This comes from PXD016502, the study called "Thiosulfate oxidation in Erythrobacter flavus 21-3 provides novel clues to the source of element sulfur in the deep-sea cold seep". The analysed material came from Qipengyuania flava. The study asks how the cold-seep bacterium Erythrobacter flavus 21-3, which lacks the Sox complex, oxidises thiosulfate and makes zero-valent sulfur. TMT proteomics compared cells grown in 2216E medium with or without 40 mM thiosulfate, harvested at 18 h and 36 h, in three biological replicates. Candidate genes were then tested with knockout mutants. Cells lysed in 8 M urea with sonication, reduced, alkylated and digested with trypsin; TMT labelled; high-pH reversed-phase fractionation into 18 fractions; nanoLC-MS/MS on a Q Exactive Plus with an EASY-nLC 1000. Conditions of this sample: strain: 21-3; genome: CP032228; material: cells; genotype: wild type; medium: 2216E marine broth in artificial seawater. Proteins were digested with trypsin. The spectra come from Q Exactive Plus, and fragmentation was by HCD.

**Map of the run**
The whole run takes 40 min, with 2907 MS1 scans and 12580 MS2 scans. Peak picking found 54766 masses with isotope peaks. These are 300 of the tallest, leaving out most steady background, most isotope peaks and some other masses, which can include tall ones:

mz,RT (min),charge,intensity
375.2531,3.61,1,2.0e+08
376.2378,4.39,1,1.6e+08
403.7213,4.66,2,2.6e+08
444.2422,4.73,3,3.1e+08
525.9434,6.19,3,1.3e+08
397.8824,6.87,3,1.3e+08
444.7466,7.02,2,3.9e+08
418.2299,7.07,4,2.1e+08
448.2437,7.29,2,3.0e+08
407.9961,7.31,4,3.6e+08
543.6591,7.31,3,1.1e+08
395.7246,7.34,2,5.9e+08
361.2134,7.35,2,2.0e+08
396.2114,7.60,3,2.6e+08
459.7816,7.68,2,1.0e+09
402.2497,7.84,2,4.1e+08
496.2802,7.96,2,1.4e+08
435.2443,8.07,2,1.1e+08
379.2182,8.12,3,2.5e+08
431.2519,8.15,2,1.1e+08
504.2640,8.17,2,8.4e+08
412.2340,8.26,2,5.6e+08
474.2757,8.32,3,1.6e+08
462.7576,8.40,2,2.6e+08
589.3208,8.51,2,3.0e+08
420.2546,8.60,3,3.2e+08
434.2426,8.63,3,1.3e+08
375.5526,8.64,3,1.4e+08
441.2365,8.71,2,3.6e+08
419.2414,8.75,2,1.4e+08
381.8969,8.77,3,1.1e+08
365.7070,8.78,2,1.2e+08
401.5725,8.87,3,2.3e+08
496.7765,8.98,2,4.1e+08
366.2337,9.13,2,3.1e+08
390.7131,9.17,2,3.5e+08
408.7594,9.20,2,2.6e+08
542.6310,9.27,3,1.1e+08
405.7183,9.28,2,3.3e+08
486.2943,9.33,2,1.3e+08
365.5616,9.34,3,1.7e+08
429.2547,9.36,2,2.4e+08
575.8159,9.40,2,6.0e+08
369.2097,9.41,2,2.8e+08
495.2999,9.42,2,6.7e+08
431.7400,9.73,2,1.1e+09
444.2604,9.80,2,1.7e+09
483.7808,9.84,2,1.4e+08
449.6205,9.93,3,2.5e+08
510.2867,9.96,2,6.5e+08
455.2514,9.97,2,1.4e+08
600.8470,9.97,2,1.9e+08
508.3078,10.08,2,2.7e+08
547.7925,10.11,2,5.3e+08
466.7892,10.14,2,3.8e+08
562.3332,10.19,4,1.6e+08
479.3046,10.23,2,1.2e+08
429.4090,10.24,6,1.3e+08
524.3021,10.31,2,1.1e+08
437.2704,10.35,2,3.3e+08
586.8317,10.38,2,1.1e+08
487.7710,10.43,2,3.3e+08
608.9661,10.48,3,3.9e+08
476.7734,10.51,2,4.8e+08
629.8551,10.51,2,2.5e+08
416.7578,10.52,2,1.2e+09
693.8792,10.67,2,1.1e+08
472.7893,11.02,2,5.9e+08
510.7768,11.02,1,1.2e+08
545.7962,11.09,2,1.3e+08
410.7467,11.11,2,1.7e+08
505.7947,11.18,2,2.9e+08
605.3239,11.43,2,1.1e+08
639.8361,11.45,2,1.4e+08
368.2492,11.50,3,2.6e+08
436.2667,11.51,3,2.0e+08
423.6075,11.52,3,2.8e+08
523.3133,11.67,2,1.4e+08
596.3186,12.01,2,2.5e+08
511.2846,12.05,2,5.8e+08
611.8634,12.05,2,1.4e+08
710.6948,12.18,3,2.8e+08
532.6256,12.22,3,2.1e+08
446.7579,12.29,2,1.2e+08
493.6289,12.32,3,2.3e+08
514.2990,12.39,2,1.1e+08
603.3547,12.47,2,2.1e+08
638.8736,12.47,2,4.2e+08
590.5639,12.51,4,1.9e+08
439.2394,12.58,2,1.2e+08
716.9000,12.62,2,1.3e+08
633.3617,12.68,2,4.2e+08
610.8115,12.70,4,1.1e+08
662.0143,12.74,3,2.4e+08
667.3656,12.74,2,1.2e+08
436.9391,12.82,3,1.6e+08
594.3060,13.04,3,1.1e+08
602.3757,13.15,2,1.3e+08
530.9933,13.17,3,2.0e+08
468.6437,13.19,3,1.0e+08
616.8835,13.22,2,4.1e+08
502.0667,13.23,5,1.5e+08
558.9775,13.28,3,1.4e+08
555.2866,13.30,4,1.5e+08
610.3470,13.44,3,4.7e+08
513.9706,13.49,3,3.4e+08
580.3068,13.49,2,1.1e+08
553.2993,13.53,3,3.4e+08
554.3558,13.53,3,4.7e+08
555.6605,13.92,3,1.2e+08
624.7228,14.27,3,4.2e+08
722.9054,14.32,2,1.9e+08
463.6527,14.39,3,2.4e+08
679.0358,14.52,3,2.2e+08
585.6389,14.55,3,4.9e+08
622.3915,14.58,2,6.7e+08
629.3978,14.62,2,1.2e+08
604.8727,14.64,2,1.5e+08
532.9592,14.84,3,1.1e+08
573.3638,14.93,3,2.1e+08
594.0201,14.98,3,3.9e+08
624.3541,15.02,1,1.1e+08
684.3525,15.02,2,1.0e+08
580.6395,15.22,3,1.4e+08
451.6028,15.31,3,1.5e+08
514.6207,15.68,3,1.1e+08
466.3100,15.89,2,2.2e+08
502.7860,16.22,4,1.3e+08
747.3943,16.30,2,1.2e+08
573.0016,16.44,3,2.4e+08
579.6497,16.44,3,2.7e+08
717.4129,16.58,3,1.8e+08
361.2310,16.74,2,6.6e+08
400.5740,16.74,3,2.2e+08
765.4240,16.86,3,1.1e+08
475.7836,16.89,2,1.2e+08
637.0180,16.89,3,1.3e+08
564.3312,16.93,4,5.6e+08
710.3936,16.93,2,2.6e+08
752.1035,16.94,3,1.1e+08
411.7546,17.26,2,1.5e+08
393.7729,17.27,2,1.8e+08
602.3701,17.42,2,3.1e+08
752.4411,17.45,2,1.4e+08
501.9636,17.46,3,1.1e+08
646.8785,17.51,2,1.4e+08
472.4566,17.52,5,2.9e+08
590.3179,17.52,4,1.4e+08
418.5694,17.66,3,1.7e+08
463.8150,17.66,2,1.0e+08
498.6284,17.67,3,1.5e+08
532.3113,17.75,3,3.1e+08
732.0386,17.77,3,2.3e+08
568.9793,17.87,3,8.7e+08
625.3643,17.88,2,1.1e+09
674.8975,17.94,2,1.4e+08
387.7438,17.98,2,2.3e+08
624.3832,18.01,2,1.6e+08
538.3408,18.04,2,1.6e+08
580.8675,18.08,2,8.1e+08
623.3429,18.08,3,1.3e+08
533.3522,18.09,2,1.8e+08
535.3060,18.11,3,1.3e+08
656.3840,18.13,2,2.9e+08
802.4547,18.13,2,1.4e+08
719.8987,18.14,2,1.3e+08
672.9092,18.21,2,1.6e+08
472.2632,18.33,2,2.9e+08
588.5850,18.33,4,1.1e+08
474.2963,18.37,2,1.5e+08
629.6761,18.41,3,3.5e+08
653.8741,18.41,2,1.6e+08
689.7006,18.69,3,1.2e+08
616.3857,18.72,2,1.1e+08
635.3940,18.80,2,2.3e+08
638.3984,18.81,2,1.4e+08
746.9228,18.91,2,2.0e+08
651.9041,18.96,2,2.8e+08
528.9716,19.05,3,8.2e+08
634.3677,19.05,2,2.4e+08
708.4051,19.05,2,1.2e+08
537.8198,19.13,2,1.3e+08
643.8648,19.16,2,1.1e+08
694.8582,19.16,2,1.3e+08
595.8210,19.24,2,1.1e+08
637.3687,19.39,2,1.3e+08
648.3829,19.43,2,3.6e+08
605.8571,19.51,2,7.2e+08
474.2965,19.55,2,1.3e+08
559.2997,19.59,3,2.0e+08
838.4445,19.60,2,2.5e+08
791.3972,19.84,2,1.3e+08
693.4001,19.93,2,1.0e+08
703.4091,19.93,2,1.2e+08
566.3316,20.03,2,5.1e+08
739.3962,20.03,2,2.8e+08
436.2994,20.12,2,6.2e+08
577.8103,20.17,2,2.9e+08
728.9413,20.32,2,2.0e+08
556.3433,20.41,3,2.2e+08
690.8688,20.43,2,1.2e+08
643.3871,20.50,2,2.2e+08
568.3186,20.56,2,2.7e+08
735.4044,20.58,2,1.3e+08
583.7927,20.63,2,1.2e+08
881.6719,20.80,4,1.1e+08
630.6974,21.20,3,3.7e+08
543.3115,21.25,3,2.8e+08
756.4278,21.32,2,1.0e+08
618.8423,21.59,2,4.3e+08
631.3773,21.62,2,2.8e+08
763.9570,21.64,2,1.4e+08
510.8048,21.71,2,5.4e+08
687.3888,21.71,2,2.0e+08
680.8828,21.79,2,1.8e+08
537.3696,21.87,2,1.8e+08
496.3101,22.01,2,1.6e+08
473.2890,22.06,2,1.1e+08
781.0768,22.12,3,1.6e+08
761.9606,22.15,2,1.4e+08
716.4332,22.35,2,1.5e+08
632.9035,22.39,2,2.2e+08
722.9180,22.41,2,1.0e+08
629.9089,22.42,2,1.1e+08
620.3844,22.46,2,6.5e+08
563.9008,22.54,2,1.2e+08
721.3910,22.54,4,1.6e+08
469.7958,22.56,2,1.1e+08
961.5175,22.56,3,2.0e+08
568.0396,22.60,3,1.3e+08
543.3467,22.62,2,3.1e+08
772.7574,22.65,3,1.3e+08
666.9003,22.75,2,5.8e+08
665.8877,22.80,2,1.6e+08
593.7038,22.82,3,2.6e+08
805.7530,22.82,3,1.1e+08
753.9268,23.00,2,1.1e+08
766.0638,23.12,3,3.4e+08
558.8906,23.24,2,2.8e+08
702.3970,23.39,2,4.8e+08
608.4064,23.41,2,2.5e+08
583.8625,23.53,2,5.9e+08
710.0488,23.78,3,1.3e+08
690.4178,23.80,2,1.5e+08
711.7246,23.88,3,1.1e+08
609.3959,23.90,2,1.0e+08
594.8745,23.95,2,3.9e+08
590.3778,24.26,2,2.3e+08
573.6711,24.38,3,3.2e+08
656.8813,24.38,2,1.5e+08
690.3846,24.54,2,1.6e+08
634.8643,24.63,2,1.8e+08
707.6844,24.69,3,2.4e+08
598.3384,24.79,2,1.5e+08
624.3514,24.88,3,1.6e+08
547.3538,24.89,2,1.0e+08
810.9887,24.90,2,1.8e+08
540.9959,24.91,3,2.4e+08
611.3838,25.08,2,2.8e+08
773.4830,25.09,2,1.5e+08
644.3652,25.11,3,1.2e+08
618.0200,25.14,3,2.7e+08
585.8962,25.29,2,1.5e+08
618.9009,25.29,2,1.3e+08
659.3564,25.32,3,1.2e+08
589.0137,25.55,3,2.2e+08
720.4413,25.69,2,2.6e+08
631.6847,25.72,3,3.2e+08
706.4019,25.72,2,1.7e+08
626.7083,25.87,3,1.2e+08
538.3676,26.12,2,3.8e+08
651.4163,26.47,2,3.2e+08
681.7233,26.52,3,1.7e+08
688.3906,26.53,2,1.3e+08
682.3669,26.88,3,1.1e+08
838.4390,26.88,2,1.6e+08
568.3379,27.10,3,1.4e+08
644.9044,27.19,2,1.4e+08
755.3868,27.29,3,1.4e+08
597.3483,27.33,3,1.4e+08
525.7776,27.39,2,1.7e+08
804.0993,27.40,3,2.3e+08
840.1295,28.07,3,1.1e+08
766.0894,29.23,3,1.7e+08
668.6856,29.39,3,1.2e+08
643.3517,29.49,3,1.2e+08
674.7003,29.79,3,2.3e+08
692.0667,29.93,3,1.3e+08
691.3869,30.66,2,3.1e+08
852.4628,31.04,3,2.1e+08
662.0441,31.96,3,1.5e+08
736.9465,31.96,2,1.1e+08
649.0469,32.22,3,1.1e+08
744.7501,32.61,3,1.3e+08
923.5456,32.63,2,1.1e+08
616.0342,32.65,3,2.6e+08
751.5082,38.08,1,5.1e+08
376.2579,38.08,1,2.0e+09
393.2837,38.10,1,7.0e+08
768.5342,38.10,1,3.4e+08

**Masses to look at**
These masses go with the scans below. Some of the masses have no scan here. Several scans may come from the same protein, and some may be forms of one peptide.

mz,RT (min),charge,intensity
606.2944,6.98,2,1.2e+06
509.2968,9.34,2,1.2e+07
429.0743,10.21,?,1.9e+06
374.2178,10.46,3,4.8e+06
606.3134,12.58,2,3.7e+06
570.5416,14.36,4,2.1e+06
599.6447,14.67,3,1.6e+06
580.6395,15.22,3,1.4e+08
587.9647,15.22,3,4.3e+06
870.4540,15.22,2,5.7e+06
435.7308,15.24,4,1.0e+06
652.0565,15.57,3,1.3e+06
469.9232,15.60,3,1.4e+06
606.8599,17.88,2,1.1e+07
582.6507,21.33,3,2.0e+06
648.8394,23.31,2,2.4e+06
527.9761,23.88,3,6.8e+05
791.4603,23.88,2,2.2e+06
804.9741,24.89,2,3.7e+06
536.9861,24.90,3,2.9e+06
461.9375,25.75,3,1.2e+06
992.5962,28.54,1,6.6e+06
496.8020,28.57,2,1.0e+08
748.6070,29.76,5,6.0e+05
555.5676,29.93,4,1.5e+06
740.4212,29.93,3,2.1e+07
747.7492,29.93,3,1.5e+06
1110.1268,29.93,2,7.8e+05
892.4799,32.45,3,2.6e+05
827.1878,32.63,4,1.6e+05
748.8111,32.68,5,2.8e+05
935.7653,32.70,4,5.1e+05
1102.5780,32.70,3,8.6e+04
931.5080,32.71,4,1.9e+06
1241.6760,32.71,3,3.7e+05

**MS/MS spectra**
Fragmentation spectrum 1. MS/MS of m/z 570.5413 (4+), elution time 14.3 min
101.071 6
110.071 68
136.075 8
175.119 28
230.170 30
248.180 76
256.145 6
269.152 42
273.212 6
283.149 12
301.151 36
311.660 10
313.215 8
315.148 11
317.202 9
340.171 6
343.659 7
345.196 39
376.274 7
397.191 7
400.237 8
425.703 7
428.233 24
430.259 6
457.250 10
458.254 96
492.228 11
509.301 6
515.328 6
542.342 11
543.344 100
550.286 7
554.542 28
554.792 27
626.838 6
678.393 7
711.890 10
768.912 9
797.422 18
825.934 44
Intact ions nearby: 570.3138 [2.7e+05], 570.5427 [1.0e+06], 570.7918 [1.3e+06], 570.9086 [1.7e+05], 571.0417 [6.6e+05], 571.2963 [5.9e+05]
Peak assignments: immonium Q at 101.071, immonium H at 110.071, immonium Y at 136.075, y1 at 175.119, whole tag at 230.170, b1 at 317.202, y4 at 515.328, y5 at 678.393
Peptide call: [TMT6plex]-SRDMHGGNGISEEYQVIR selected as M+2, 35%

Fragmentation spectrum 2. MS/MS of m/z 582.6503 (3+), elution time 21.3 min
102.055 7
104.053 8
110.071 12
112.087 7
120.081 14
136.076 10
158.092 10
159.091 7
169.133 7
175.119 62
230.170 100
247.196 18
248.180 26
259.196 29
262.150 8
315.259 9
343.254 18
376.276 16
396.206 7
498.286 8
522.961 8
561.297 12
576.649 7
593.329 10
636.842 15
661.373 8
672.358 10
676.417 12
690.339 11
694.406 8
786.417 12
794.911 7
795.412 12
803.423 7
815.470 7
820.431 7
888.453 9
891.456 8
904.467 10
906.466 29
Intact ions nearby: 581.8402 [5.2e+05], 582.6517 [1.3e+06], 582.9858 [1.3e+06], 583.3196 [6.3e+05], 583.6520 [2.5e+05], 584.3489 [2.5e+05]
Peak assignments: immonium E at 102.055, immonium M at 104.053, immonium R-NH3 at 112.087, y1-NH3 at 158.092, y1 at 175.119, whole tag at 230.170, b2-NH3 at 498.286, y5 at 561.297, precursor-H2O 3+ at 576.649, b8 2+ at 593.329, b9 2+ at 636.842, b10 2+ at 672.358, y6 at 690.339, b4-NH3 at 694.406, b12 2+ at 786.417, y7 at 803.423, y8 at 904.467
Peptide call: [TMT6plex]-ERPVMTLESALDR, 99%

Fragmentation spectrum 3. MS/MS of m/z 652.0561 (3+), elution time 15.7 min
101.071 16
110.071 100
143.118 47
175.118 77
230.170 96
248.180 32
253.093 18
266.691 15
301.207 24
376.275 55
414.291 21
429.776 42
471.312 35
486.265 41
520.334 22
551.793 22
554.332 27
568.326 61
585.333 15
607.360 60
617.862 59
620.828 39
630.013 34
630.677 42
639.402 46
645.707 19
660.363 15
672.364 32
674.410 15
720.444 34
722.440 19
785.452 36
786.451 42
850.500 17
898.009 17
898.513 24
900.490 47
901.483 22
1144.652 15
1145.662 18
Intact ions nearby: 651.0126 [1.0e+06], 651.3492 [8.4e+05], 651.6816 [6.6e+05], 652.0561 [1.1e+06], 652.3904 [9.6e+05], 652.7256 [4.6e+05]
Peak assignments: whole tag at 230.170, y1 at 376.275, b3 2+ at 429.776, y3 at 520.334, b6 2+ at 568.326, y4 at 607.360, b7 2+ at 617.862, b8 2+ at 674.410, y5 at 720.444
Peptide call: [TMT6plex]-K[TMT6plex]VD[Carbamidomethyl]GGYVISGSK[TMT6plex], 70%

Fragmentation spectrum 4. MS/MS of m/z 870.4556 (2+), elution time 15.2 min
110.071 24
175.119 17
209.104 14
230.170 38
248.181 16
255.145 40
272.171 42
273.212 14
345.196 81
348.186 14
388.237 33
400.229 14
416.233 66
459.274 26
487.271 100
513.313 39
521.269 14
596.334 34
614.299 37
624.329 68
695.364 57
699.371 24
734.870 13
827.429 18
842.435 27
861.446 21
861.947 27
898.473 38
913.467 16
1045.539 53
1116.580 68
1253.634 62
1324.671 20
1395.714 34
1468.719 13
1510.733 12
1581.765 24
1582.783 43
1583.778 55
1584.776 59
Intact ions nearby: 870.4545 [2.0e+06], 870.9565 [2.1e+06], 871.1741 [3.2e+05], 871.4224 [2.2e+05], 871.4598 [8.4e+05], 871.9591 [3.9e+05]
Peak assignments: immonium H at 110.071, y1 at 175.119, AH internal at 209.104, whole tag at 230.170, y2-NH3 at 255.145, y2 at 272.171, b1 at 345.196, a2 at 388.237, y3 at 400.229, b2 at 416.233, a3 at 459.274, b3 at 487.271, y4 at 513.313, b8 2+ at 521.269, a4 at 596.334, b10 2+ at 614.299, b4 at 624.329, b5 at 695.364, y6 at 699.371, b12 2+ at 734.870, y7 at 827.429, b6 at 842.435, precursor-H2O 2+ at 861.446, precursor-NH3 2+ at 861.947, y8 at 898.473, b7 at 913.467, y9 at 1045.539, y10 at 1116.580, y11 at 1253.634, y12 at 1324.671, y13 at 1395.714
Peptide call: [TMT6plex]-DAAHAFAQGELQPR, 99%

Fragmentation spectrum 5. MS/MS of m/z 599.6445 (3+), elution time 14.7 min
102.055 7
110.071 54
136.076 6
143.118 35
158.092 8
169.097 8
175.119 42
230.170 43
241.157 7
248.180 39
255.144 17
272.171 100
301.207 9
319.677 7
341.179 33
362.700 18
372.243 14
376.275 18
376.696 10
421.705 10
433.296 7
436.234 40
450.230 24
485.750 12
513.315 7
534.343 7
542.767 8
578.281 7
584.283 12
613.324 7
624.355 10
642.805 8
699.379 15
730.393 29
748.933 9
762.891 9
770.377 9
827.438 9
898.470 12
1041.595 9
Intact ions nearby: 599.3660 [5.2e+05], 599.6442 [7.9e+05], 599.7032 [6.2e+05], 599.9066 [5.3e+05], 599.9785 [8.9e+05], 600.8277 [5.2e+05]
Relative to scan 4, the neutral mass is about 57.02 Da heavier. Shared peaks include that scan's y1, y2, y4, y6, y7 and y8. Shifted by that mass, divided by the ion's charge: that scan's b10 2+ to 642.805.
Peak assignments: immonium E at 102.055, immonium H at 110.071, y1-NH3 at 158.092, y1 at 175.119, whole tag at 230.170, y2-NH3 at 255.144, y2 at 272.171, b4 2+ at 341.179, b5 2+ at 376.696, b6 2+ at 450.230, b7 2+ at 485.750, y4 at 513.315, b9 2+ at 578.281, y5-H2O at 624.355, b10 2+ at 642.805, y6 at 699.379, y7 at 827.438, y8 at 898.470
Peptide call: [TMT6plex]-DAAH[Carbamidomethyl]AFAQGELQPR, 60% or [TMT6plex]-D[Carbamidomethyl]AAHAFAQGELQPR, 10%

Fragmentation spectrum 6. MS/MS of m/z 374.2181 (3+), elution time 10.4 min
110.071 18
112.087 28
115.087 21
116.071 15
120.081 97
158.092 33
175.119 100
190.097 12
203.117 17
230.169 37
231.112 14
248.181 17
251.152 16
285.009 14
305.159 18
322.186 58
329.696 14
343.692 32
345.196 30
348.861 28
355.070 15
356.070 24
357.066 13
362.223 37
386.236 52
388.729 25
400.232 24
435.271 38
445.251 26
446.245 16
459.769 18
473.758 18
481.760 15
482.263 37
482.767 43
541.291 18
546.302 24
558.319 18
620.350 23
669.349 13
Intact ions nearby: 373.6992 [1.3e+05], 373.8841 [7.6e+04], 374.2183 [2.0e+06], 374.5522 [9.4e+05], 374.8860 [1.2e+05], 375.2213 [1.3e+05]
Peak assignments: immonium R-NH3 at 112.087, immonium F at 120.081, y1-NH3 at 158.092, y1 at 175.119, whole tag at 230.169, b2 2+ at 251.152, y2-NH3 at 305.159, y2 at 322.186, b4 2+ at 343.692, b1 at 345.196, y6 2+ at 388.729, b5 2+ at 400.232, y3 at 435.271, b3-NH3 at 541.291, y4-NH3 at 546.302, b3 at 558.319, y5 at 620.350, b4-NH3 at 669.349
Peptide call: [TMT6plex]-DRGQIFR, 99%

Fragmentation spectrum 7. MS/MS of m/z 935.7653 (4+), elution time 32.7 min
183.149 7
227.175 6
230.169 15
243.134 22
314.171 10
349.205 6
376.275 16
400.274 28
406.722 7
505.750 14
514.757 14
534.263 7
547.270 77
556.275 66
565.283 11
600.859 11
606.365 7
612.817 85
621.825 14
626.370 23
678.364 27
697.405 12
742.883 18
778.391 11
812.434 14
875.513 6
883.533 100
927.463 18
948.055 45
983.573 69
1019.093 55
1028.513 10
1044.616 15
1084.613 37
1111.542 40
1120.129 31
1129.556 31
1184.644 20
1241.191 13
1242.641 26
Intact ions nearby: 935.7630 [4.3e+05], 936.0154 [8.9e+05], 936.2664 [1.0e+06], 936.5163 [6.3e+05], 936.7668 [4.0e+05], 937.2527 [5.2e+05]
Peak assignments: IL internal at 227.175, whole tag at 230.169, LE internal at 243.134, LEA internal at 314.171, y1 at 376.275, b2 at 400.274, y8 2+ at 600.859, y3 at 606.365, b4 at 626.370, b5 at 697.405, b6 at 812.434, y13 2+ at 883.533, b7 at 927.463, y14 2+ at 948.055, y15 2+ at 983.573, y16 2+ at 1019.093, b8 at 1028.513, y7 at 1044.616, b9-H2O at 1111.542, b9 at 1129.556, b10 at 1242.641
Peptide call: [TMT6plex]-GLPEADDTTILEAM[Oxidation]AAEPILIERPLVETEK[TMT6plex] selected as M+1, 90%

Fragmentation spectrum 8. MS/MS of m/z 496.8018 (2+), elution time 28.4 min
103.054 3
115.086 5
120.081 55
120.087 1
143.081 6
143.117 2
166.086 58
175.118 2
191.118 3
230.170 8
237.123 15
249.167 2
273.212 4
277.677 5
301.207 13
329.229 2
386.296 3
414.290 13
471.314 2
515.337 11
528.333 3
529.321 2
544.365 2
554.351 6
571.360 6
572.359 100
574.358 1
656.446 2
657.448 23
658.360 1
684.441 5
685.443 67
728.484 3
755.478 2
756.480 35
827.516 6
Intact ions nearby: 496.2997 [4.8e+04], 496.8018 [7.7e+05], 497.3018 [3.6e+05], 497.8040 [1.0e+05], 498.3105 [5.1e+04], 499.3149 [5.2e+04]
Peak assignments: AA-CO internal at 115.086, immonium F at 120.081, AA internal at 143.081, y1 at 166.086, whole tag at 230.170, y2 at 237.123, a1 at 273.212, b1 at 301.207, a2 at 386.296, b2 at 414.290, b3 at 515.337, a4 at 544.365, b4-H2O at 554.351, b4 at 572.359, a5 at 657.448, b5 at 685.443, a6 at 728.484, b6 at 756.480, b7 at 827.516
Peptide call: [TMT6plex]-AITGIAAF, 99%

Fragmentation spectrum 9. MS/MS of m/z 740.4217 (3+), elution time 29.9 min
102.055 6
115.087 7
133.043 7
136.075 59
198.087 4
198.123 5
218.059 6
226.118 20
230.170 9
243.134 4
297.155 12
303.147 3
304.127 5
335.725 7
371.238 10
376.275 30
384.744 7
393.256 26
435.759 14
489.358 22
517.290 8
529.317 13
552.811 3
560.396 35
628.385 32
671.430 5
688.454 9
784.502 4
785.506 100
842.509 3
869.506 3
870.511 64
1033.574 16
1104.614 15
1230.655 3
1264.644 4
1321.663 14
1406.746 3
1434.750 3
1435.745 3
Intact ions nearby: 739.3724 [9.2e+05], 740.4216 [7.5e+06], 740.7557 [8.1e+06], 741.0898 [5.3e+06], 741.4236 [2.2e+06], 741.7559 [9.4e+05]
Peak assignments: immonium E at 102.055, immonium C(cam) at 133.043, immonium Y at 136.075, PQ-CO internal at 198.123, C[Carbamidomethyl]G internal at 218.059, PQ internal at 226.118, whole tag at 230.170, LE internal at 243.134, PQA internal at 297.155, y1 at 376.275, y5-NH3 2+ at 384.744, y5 2+ at 393.256, y2 at 489.358, b3 at 529.317, y3 at 560.396, b4 at 628.385, y4-NH3 at 671.430, y4 at 688.454, y5 at 785.506, b6 at 870.511, b7 at 1033.574, b8 at 1104.614, b9 at 1264.644, b10 at 1321.663, a11 at 1406.746, b11 at 1434.750, b11 isotope at 1435.745
Peptide call: [TMT6plex]-GLEVIEYAC[Carbamidomethyl]GIPQALK[TMT6plex], 99%

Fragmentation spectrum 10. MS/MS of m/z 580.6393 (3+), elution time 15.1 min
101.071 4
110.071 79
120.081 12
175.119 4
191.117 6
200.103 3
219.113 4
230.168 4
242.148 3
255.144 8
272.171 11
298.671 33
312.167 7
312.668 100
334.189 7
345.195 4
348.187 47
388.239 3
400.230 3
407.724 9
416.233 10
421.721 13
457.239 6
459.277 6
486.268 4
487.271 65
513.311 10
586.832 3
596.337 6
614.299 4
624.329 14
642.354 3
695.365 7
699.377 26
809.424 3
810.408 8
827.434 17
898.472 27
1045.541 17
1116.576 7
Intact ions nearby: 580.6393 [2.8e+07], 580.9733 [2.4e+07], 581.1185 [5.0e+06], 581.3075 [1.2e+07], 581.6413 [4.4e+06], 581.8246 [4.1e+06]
Same neutral mass as scan 4, at another charge and at about the same time. Shared peaks include scan 4's y2, y3, y4, y6, y7, y8, y9 and y10.
Peak assignments: immonium Q at 101.071, immonium H at 110.071, immonium F at 120.081, y1 at 175.119, AF-CO internal at 191.117, AQ internal at 200.103, AF internal at 219.113, whole tag at 230.168, LQ internal at 242.148, y2-NH3 at 255.144, y2 at 272.171, b4 2+ at 312.668, b1 at 345.195, b5 2+ at 348.187, a2 at 388.239, y3 at 400.230, b2 at 416.233, b6 2+ at 421.721, b7 2+ at 457.239, a3 at 459.277, b3 at 487.271, y4 at 513.311, a4 at 596.337, b10 2+ at 614.299, b4 at 624.329, y5 at 642.354, b5 at 695.365, y6 at 699.377, y7-H2O at 809.424, y7-NH3 at 810.408, y7 at 827.434, y8 at 898.472, y9 at 1045.541, y10 at 1116.576
Peptide call: [TMT6plex]-DAAHAFAQGELQPR, 99%

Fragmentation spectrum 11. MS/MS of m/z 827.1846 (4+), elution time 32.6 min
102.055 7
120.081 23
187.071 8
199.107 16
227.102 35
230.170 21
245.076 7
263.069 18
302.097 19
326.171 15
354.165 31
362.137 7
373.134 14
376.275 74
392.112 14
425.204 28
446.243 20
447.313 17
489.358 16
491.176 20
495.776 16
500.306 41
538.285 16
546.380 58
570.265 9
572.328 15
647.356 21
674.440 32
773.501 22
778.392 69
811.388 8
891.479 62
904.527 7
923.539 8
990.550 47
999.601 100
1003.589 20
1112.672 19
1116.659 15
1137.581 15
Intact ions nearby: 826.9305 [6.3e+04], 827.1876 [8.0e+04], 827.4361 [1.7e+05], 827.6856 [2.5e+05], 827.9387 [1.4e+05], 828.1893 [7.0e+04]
Peak assignments: immonium E at 102.055, GE internal at 187.071, PE-CO internal at 199.107, PE internal at 227.102, whole tag at 230.170, DE internal at 245.076, M[Oxidation]D internal at 263.069, GED internal at 302.097, PEV internal at 326.171, VM[Oxidation]D internal at 362.137, GEDA internal at 373.134, y1 at 376.275, M[Oxidation]DE internal at 392.112, y2 at 489.358, VM[Oxidation]DE internal at 491.176, y7 2+ at 500.306, y3 at 546.380, b4-H2O at 572.328, b5 at 647.356, y4 at 674.440, y5 at 773.501, b6 at 778.392, b7 at 891.479, b8 at 990.550, y7 at 999.601, y8 at 1112.672, b9 at 1137.581
Peptide call: [TMT6plex]-ASTTGMIVM[Oxidation]DEVEVGEDALLPEVQGLK[TMT6plex], 90%

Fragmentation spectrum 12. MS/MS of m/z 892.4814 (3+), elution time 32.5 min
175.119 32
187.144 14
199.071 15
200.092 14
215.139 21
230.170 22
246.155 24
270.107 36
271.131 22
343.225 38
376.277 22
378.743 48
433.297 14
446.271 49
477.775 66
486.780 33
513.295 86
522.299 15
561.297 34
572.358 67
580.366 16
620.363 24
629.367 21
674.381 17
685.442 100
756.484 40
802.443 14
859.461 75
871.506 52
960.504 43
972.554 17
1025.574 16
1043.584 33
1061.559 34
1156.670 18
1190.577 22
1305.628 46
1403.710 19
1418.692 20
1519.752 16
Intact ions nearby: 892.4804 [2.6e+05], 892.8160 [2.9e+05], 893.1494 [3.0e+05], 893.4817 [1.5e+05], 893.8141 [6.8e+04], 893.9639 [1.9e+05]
Peak assignments: y1 at 175.119, LT-CO internal at 187.144, LT internal at 215.139, whole tag at 230.170, y2 at 246.155, y4 at 446.271, y5 at 561.297, b4 at 572.358, y6 at 674.381, b5 at 685.442, b6 at 756.484, y7 at 802.443, y8 at 859.461, b7 at 871.506, y9 at 960.504, b8 at 972.554, b9-H2O at 1025.574, b9 at 1043.584, y10 at 1061.559, b10 at 1156.670, y12 at 1305.628, y13 at 1418.692, y14 at 1519.752
Peptide call: [TMT6plex]-VATALADTALTLDETTGQLDTVAR, 99%

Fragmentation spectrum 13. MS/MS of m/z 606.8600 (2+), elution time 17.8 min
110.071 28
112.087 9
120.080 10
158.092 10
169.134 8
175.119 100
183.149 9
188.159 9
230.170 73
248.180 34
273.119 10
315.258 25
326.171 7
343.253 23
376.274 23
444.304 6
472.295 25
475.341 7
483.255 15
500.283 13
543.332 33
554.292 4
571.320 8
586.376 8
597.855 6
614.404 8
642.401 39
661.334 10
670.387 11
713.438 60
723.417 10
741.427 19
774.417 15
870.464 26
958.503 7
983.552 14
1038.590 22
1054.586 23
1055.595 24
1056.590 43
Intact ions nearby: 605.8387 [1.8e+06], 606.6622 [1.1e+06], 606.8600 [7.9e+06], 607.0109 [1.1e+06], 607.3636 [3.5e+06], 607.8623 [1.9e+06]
Peak assignments: immonium R-NH3 at 112.087, y1-NH3 at 158.092, y1 at 175.119, whole tag at 230.170, y2-NH3 at 273.119, a1 at 315.258, PID internal at 326.171, b1 at 343.253, a2 at 444.304, b2 at 472.295, y4-NH3 at 483.255, y4 at 500.283, b3 at 543.332, y5-NH3 at 554.292, y5 at 571.320, precursor-H2O 2+ at 597.855, a4 at 614.404, b4 at 642.401, y6 at 670.387, b5 at 713.438, y7-H2O at 723.417, y7 at 741.427, y8 at 870.464
Peptide call: [TMT6plex]-IEAVAPIDR, 99%

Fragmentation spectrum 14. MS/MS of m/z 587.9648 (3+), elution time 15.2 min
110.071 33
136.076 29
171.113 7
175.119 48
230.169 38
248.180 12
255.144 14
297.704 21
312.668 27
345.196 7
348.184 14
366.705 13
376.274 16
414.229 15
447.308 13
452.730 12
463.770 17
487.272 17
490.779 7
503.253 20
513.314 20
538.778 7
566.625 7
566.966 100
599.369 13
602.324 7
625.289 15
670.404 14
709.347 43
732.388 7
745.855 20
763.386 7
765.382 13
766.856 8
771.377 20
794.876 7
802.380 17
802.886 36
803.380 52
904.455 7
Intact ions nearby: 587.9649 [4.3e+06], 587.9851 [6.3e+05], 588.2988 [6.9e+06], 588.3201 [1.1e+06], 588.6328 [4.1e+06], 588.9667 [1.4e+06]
Against scan 4, the neutral mass is about 21.98 Da heavier. Shared peaks include that scan's b1, b3, y1 and y4. Shifted by that mass, divided by the ion's charge: that scan's b10 2+ to 625.289, b12 2+ to 745.855.
Peak assignments: immonium H at 110.071, y1 at 175.119, whole tag at 230.169, y2-NH3 at 255.144, b4 2+ at 312.668, b1 at 345.196, b5 2+ at 348.184, b3 at 487.272, y4 at 513.314, b10 2+ at 625.289, y13 2+ at 709.347, b12 2+ at 745.855
Peptide call: [TMT6plex]-DAAHAFAQGELQPR and a sodium ion in place of a proton (+21.982 Da), position not fixed by the fragments, 90%

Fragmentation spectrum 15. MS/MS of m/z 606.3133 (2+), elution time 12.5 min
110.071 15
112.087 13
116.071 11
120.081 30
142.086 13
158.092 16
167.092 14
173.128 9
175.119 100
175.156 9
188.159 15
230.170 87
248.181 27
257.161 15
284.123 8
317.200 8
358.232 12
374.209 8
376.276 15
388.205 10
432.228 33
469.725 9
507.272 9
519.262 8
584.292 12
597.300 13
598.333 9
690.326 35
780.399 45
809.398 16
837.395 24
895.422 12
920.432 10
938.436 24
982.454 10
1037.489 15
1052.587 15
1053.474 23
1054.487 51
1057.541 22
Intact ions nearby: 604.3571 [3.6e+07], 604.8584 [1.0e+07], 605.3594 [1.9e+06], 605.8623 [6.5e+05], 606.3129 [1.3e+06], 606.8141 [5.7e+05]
Peak assignments: immonium R-NH3 at 112.087, immonium F at 120.081, y1-NH3 at 158.092, y1 at 175.119, whole tag at 230.170, y2-NH3 at 257.161, b1 at 317.200, b2 at 432.228, b3 at 519.262, precursor-H2O 2+ at 597.300, b6 at 690.326, y8 at 780.399, a7 at 809.398, b7 at 837.395, y9 at 895.422, b8-H2O at 920.432, b8 at 938.436
Peptide call: [TMT6plex]-SDSGGGFTVR, 99%

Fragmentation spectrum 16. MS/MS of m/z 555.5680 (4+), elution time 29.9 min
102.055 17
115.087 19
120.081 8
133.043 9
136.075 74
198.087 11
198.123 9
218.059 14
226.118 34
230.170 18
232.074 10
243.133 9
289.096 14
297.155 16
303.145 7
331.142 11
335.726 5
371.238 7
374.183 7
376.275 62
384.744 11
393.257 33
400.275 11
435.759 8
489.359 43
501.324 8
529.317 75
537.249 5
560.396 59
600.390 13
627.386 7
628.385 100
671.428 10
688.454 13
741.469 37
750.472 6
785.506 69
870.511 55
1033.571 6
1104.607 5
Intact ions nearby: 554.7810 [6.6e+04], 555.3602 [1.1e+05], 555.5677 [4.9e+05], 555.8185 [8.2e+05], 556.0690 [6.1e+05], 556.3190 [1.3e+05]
Same neutral mass as scan 9, at another charge and at about the same time. The peaks in common include scan 9's b7, b8, y1, y2, y3, y4, y5 and y5 2+.
Peak assignments: immonium E at 102.055, immonium C(cam) at 133.043, immonium Y at 136.075, PQ-CO internal at 198.123, C[Carbamidomethyl]G internal at 218.059, PQ internal at 226.118, whole tag at 230.170, AC[Carbamidomethyl] internal at 232.074, LE internal at 243.133, AC[Carbamidomethyl]G internal at 289.096, PQA internal at 297.155, C[Carbamidomethyl]GI internal at 331.142, y1 at 376.275, y5-NH3 2+ at 384.744, y5 2+ at 393.257, b2 at 400.275, y2 at 489.359, a3 at 501.324, b3 at 529.317, y3 at 560.396, a4 at 600.390, b4 at 628.385, y4-NH3 at 671.428, y4 at 688.454, b5 at 741.469, y5 at 785.506, b6 at 870.511, b7 at 1033.571, b8 at 1104.607
Peptide call: [TMT6plex]-GLEVIEYAC[Carbamidomethyl]GIPQALK[TMT6plex], 99%

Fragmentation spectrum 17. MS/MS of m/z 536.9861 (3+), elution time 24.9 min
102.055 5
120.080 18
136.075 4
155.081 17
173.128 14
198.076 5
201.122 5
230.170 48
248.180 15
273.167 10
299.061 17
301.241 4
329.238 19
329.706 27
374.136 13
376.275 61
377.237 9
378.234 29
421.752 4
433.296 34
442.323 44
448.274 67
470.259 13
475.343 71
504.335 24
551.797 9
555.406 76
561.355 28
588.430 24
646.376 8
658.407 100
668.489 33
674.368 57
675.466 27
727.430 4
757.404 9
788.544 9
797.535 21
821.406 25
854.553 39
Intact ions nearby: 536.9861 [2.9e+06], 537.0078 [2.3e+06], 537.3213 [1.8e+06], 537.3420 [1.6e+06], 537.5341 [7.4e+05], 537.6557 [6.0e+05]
Peak assignments: immonium E at 102.055, immonium F at 120.080, whole tag at 230.170, PEM[Oxidation] internal at 374.136, y1 at 376.275, b1 at 377.237, b2 at 448.274, y2 at 475.343, y3 at 588.430, a4 at 646.376, b4 at 674.368, y4 at 675.466, b5-CH4SO at 757.404, y5 at 788.544, b5 at 821.406
Peptide call: [TMT6plex]-FAPEM[Oxidation]ISIVK[TMT6plex], 99%
Probably co-isolated: [TMT6plex]-VLLIEGPPGAGK[TMT6plex] (3+, m/z 537.01): y2 at 433.296, b2 at 442.323, y3 at 504.335, b3 at 555.406, y4 at 561.355, y5 at 658.407, b4 at 668.489, b5 at 797.535, b6 at 854.553

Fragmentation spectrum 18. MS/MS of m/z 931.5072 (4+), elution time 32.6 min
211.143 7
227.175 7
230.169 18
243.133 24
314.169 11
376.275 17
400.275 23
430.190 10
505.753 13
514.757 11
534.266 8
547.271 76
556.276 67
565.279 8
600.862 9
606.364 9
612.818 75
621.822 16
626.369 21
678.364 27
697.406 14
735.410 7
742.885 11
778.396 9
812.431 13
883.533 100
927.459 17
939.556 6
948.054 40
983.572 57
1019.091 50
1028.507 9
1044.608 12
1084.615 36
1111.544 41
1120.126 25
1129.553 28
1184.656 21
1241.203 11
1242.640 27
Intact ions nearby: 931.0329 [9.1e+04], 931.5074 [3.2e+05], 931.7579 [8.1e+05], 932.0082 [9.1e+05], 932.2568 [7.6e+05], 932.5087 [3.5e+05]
Peak assignments: LP internal at 211.143, IL internal at 227.175, whole tag at 230.169, LE internal at 243.133, LEA internal at 314.169, y1 at 376.275, b2 at 400.275, y8 2+ at 600.862, y3 at 606.364, b4 at 626.369, b5 at 697.406, y4 at 735.410, b6 at 812.431, y13 2+ at 883.533, b7 at 927.459, y14 2+ at 948.054, y15 2+ at 983.572, y16 2+ at 1019.091, b8 at 1028.507, y7 at 1044.608, y17 2+ at 1084.615, b9-H2O at 1111.544, y18 2+ at 1120.126, b9 at 1129.553, y19 2+ at 1184.656, y20 2+ at 1241.203, b10 at 1242.640
Peptide call: [TMT6plex]-GLPEADDTTILEAMAAEPILIERPLVETEK[TMT6plex], 99%

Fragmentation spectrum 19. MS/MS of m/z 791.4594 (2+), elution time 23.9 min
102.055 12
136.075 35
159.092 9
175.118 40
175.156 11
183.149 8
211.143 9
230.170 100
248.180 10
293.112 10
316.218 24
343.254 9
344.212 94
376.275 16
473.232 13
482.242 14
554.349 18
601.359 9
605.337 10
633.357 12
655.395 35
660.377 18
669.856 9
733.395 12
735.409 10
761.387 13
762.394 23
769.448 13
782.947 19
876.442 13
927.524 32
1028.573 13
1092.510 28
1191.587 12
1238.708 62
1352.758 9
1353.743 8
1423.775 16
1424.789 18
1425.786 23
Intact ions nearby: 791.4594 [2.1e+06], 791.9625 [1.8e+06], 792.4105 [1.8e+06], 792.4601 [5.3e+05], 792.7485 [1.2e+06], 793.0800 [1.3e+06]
Peak assignments: immonium E at 102.055, y1 at 175.118, whole tag at 230.170, a1 at 316.218, b1 at 344.212, b3 at 554.349, b4 at 655.395, precursor-NH3 2+ at 782.947, y8 at 927.524, y9 at 1028.573, y11 at 1238.708
Peptide call: [TMT6plex]-NPLTPIQLATER, 90%

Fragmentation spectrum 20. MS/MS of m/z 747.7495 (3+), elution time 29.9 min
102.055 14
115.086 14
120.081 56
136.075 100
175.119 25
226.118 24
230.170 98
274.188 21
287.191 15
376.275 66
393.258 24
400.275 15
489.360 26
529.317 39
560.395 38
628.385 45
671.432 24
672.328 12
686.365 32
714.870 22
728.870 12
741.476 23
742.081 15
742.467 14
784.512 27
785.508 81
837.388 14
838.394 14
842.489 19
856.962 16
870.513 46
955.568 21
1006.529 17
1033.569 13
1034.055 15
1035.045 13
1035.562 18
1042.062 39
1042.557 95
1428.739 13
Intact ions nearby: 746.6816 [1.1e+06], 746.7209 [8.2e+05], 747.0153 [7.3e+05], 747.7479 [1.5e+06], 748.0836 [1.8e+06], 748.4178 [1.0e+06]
Peak assignments: nothing assigned
Peptide call: not identified

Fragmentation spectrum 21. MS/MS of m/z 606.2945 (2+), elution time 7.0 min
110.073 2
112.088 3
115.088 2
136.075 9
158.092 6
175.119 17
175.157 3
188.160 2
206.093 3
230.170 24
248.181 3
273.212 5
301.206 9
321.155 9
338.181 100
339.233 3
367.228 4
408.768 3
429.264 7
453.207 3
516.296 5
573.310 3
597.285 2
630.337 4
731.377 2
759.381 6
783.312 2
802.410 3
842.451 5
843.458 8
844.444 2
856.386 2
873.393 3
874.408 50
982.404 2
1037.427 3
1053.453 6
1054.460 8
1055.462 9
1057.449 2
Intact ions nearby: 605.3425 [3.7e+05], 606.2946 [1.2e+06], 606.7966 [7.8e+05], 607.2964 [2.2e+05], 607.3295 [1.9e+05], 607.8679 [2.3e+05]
Peak assignments: immonium Y at 136.075, y1-NH3 at 158.092, y1 at 175.119, whole tag at 230.170, a1 at 273.212, b1 at 301.206, y2-NH3 at 321.155, y2 at 338.181, b2 at 429.264, y3 at 453.207, b3 at 516.296, precursor-H2O 2+ at 597.285, b5 at 630.337, b6 at 759.381, b7 at 874.408
Peptide call: [TMT6plex]-AQSGGEDYR, 99%

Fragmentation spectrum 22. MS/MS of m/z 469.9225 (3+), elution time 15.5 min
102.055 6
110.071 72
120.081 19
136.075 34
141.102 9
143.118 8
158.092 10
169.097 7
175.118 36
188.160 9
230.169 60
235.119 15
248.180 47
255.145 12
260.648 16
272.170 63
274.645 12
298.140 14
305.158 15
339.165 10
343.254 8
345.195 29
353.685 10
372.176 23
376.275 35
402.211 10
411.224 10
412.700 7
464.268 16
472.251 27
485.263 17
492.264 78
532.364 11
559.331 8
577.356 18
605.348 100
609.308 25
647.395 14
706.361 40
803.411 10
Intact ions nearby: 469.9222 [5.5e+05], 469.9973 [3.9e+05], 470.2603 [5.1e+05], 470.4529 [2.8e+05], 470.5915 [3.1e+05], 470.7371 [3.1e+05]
Peak assignments: immonium E at 102.055, immonium H at 110.071, immonium F at 120.081, y1-NH3 at 158.092, y1 at 175.118, whole tag at 230.169, PH internal at 235.119, y2-NH3 at 255.145, y2 at 272.170, AEP internal at 298.140, y5 2+ at 305.158, b1 at 345.195, y6 2+ at 353.685, y7 2+ at 402.211, a2 at 464.268, y4 at 472.251, b2 at 492.264, a3 at 577.356, b3 at 605.348, y5 at 609.308, y6 at 706.361, y7 at 803.411
Peptide call: [TMT6plex]-DFLPPHAEPR, 99%

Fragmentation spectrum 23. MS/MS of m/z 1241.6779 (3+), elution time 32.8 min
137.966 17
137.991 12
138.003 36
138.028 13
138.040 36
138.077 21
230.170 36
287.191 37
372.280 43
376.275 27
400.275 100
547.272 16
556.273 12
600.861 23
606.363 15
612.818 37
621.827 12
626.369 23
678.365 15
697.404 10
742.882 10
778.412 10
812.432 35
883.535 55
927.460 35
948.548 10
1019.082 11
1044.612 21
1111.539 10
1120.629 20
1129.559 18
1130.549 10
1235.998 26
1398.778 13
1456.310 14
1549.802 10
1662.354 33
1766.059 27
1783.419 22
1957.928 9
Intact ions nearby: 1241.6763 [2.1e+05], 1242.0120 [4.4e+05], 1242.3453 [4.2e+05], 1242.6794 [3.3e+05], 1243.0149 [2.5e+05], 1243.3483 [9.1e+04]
Same neutral mass as scan 18, at another charge and at about the same time. Recurring here: scan 18's b7, b9, y1, y3, y7, y8 2+, y13 2+ and y16 2+.
Peak assignments: whole tag at 230.170, b1 at 287.191, a2 at 372.280, y1 at 376.275, b2 at 400.275, y8 2+ at 600.861, y3 at 606.363, b4 at 626.369, b5 at 697.404, b6 at 812.432, y13 2+ at 883.535, b7 at 927.460, y16 2+ at 1019.082, y7 at 1044.612, b9-H2O at 1111.539, b9 at 1129.559, precursor-NH3 3+ at 1235.998, y23 2+ at 1398.778, y24 2+ at 1456.310, y28 2+ at 1662.354, y13 at 1766.059
Peptide call: [TMT6plex]-GLPEADDTTILEAMAAEPILIERPLVETEK[TMT6plex], 90%

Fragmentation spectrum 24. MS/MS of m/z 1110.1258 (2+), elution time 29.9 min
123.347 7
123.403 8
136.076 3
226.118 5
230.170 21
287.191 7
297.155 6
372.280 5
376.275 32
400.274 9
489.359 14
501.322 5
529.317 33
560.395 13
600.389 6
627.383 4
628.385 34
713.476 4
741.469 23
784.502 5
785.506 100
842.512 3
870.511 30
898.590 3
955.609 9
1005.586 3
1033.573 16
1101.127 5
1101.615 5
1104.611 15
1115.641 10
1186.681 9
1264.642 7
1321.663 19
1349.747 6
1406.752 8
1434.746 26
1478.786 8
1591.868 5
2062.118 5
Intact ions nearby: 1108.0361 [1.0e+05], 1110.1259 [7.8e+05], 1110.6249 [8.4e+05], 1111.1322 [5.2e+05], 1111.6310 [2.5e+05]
The same neutral mass as scan 16, in a different charge state and at about the same time. The peaks in common include that scan's b5, b6, b7, b8, y1, y2, y3 and y5.
Peak assignments: immonium Y at 136.076, PQ internal at 226.118, whole tag at 230.170, b1 at 287.191, PQA internal at 297.155, a2 at 372.280, y1 at 376.275, b2 at 400.274, y2 at 489.359, a3 at 501.322, b3 at 529.317, y3 at 560.395, a4 at 600.389, b4 at 628.385, a5 at 713.476, b5 at 741.469, y5 at 785.506, a6 at 842.512, b6 at 870.511, y6 at 898.590, y7 at 955.609, a7 at 1005.586, b7 at 1033.573, precursor-H2O 2+ at 1101.127, precursor-NH3 2+ at 1101.615, b8 at 1104.611, y8 at 1115.641, y9 at 1186.681, b9 at 1264.642, b10 at 1321.663, y10 at 1349.747, a11 at 1406.752, b11 at 1434.746, y11 at 1478.786, y12 at 1591.868
Peptide call: [TMT6plex]-GLEVIEYAC[Carbamidomethyl]GIPQALK[TMT6plex], 99%

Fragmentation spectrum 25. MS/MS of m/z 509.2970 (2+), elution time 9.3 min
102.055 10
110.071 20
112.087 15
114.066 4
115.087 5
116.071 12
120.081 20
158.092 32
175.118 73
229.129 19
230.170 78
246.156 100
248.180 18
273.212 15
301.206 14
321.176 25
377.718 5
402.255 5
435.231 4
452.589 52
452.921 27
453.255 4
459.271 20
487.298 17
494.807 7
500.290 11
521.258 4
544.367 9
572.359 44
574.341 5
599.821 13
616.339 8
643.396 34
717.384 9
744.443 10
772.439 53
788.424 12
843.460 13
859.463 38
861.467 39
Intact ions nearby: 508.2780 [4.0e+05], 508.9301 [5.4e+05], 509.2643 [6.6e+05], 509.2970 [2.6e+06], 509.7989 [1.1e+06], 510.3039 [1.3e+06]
Peak assignments: immonium E at 102.055, immonium R-NH3 at 112.087, y1-NH3 at 158.092, y1 at 175.118, y2-NH3 at 229.129, whole tag at 230.170, y2 at 246.156, a1 at 273.212, b1 at 301.206, b2 at 402.255, b3 at 459.271, precursor-H2O 2+ at 500.290, a4 at 544.367, b4 at 572.359, y6 at 616.339, b5 at 643.396, y7 at 717.384, a6 at 744.443, b6 at 772.439
Peptide call: [TMT6plex]-ATGIAEAR, 99%

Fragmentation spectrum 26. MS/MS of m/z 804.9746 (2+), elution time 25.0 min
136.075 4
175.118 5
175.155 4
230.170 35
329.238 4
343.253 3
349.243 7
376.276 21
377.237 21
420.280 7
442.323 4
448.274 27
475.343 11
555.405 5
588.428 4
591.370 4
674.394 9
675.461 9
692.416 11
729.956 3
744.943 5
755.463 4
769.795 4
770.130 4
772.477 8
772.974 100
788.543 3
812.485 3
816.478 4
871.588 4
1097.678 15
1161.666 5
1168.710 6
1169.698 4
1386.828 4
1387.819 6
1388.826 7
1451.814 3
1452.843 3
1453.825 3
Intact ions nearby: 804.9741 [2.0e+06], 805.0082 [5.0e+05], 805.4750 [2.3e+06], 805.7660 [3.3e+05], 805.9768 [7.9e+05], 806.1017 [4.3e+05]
The same neutral mass as scan 17, at another charge and at about the same time. The peaks in common include that scan's b1, b2, y1, y2, y3, y4 and y5.
Peak assignments: whole tag at 230.170, a1 at 349.243, y1 at 376.276, b1 at 377.237, a2 at 420.280, b2 at 448.274, y2 at 475.343, y3 at 588.428, y4 at 675.461, precursor-CH4SO 2+ at 772.974, y5 at 788.543, y8-CH4SO at 1097.678, y8 at 1161.666, y9-CH4SO at 1168.710
Peptide call: [TMT6plex]-FAPEM[Oxidation]ISIVK[TMT6plex], 99%

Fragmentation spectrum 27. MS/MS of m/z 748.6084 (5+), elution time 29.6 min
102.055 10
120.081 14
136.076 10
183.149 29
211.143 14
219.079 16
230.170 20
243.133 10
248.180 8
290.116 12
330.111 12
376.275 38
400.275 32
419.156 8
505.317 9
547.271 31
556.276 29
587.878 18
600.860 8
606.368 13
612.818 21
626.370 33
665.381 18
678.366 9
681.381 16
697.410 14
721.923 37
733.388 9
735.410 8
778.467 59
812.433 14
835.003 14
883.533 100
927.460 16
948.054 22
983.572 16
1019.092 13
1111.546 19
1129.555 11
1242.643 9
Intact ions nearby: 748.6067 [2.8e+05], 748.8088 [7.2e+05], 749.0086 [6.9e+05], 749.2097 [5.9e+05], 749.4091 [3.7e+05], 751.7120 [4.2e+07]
Relative to scan 23, this peptide measures about 15.99 Da heavier. The peaks in common include scan 23's b6, b7, b9, y1, y3, y8 2+, y13 2+ and y16 2+.
Peak assignments: immonium E at 102.055, LP-CO internal at 183.149, LP internal at 211.143, AM[Oxidation] internal at 219.079, whole tag at 230.170, LE internal at 243.133, AM[Oxidation]A internal at 290.116, y1 at 376.275, b2 at 400.275, EAM[Oxidation]A internal at 419.156, y2 at 505.317, y8 2+ at 600.860, y3 at 606.368, b4 at 626.370, y9 2+ at 665.381, b5 at 697.410, y10 2+ at 721.923, y4 at 735.410, y11 2+ at 778.467, b6 at 812.433, y12 2+ at 835.003, y13 2+ at 883.533, b7 at 927.460, y14 2+ at 948.054, y15 2+ at 983.572, y16 2+ at 1019.092, b9-H2O at 1111.546, b9 at 1129.555, b10 at 1242.643
Peptide call: [TMT6plex]-GLPEADDTTILEAM[Oxidation]AAEPILIERPLVETEK[TMT6plex], 99%

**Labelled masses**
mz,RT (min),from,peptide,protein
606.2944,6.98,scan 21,[TMT6plex]-AQSGGEDYR,histidine kinase (A0A3T1CIZ3)
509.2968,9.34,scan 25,[TMT6plex]-ATGIAEAR,histidine kinase (A0A3T1CIZ3)
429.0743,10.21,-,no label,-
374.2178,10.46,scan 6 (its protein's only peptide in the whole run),[TMT6plex]-DRGQIFR,DNA-binding response regulator (A0A222ERX2) (rests on one peptide)
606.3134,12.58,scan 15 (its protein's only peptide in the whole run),[TMT6plex]-SDSGGGFTVR,histidine kinase (A0A5P6NEI0) (rests on one peptide)
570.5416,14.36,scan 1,[TMT6plex]-SRDMHGGNGISEEYQVIR selected as M+2 (only a guess),"glutaryl-CoA dehydrogenase (ETF) (A0A5P6NI40), if the peptide is right"
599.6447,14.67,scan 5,[TMT6plex]-DAAH[Carbamidomethyl]AFAQGELQPR (uncertain),"glutaryl-CoA dehydrogenase (ETF) (A0A5P6NI40), if the peptide is right"
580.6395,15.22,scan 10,[TMT6plex]-DAAHAFAQGELQPR,glutaryl-CoA dehydrogenase (ETF) (A0A5P6NI40)
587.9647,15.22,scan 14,"[TMT6plex]-DAAHAFAQGELQPR, carrying a sodium ion in place of a proton (+21.982 Da) at an undetermined site",glutaryl-CoA dehydrogenase (ETF) (A0A5P6NI40)
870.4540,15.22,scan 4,[TMT6plex]-DAAHAFAQGELQPR,glutaryl-CoA dehydrogenase (ETF) (A0A5P6NI40)
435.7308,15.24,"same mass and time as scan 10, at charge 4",[TMT6plex]-DAAHAFAQGELQPR,glutaryl-CoA dehydrogenase (ETF) (A0A5P6NI40)
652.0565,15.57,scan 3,[TMT6plex]-K[TMT6plex]VD[Carbamidomethyl]GGYVISGSK[TMT6plex] (uncertain),"glutaryl-CoA dehydrogenase (ETF) (A0A5P6NI40), if the peptide is right"
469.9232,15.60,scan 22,[TMT6plex]-DFLPPHAEPR,Segregation and condensation protein A (A0A3T1CH34)
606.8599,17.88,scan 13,[TMT6plex]-IEAVAPIDR,histidine kinase (A0A3T1CIZ3)
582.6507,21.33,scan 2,[TMT6plex]-ERPVMTLESALDR,Segregation and condensation protein A (A0A3T1CH34)
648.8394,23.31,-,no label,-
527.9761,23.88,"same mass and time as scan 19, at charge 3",[TMT6plex]-NPLTPIQLATER,histidine kinase (A0A3T1CIZ3)
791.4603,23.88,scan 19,[TMT6plex]-NPLTPIQLATER,histidine kinase (A0A3T1CIZ3)
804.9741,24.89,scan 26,[TMT6plex]-FAPEM[Oxidation]ISIVK[TMT6plex],glutaryl-CoA dehydrogenase (ETF) (A0A5P6NI40)
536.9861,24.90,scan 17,[TMT6plex]-FAPEM[Oxidation]ISIVK[TMT6plex],glutaryl-CoA dehydrogenase (ETF) (A0A5P6NI40)
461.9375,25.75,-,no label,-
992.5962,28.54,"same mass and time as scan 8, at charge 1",[TMT6plex]-AITGIAAF,glutaryl-CoA dehydrogenase (ETF) (A0A5P6NI40)
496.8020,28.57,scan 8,[TMT6plex]-AITGIAAF,glutaryl-CoA dehydrogenase (ETF) (A0A5P6NI40)
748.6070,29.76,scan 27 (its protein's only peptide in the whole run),[TMT6plex]-GLPEADDTTILEAM[Oxidation]AAEPILIERPLVETEK[TMT6plex],arsC (rests on one peptide)
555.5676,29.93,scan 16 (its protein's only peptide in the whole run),[TMT6plex]-GLEVIEYAC[Carbamidomethyl]GIPQALK[TMT6plex],methylmalonate-semialdehyde dehydrogenase (CoA acylating) (A0A3T1CGC9) (rests on one peptide)
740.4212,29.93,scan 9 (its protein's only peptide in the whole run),[TMT6plex]-GLEVIEYAC[Carbamidomethyl]GIPQALK[TMT6plex],methylmalonate-semialdehyde dehydrogenase (CoA acylating) (A0A3T1CGC9) (rests on one peptide)
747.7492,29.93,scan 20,no label,-
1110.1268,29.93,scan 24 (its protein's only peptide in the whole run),[TMT6plex]-GLEVIEYAC[Carbamidomethyl]GIPQALK[TMT6plex],methylmalonate-semialdehyde dehydrogenase (CoA acylating) (A0A3T1CGC9) (rests on one peptide)
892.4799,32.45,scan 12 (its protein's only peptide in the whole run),[TMT6plex]-VATALADTALTLDETTGQLDTVAR,Chemotaxis protein (A0A3T1CG37) (rests on one peptide)
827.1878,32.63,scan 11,[TMT6plex]-ASTTGMIVM[Oxidation]DEVEVGEDALLPEVQGLK[TMT6plex],glutaryl-CoA dehydrogenase (ETF) (A0A5P6NI40)
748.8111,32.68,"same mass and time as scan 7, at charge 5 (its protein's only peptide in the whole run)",[TMT6plex]-GLPEADDTTILEAM[Oxidation]AAEPILIERPLVETEK[TMT6plex] selected as M+1,arsC (rests on one peptide)
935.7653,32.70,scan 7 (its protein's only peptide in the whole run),[TMT6plex]-GLPEADDTTILEAM[Oxidation]AAEPILIERPLVETEK[TMT6plex] selected as M+1,arsC (rests on one peptide)
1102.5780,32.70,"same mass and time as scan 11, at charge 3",[TMT6plex]-ASTTGMIVM[Oxidation]DEVEVGEDALLPEVQGLK[TMT6plex],glutaryl-CoA dehydrogenase (ETF) (A0A5P6NI40)
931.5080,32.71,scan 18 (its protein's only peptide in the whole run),[TMT6plex]-GLPEADDTTILEAMAAEPILIERPLVETEK[TMT6plex],arsC (rests on one peptide)
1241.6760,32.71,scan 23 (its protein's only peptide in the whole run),[TMT6plex]-GLPEADDTTILEAMAAEPILIERPLVETEK[TMT6plex],arsC (rests on one peptide)

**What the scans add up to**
- Scans 2 and 22: 2 peptides of Segregation and condensation protein A (EKJ_10600, A0A3T1CH34, Qipengyuania flava). These scans cover residues 192-204 and 220-229 of its 269 residues.
- Scans 4, 8, 10, 11, 14, 17 and 26: 4 peptides of glutaryl-CoA dehydrogenase (ETF) (D0Y83_14035, A0A5P6NI40, Qipengyuania flava). These scans cover residues 25-38, 215-241, 319-328 and 384-391 of its 391 residues. Scans 1, 3 and 5 may belong here too.
- Scans 13, 19, 21 and 25: 4 peptides of histidine kinase (EKJ_17570, A0A3T1CIZ3, Qipengyuania flava). These scans cover residues 2-9, 253-261, 516-527 and 638-646 of its 743 residues.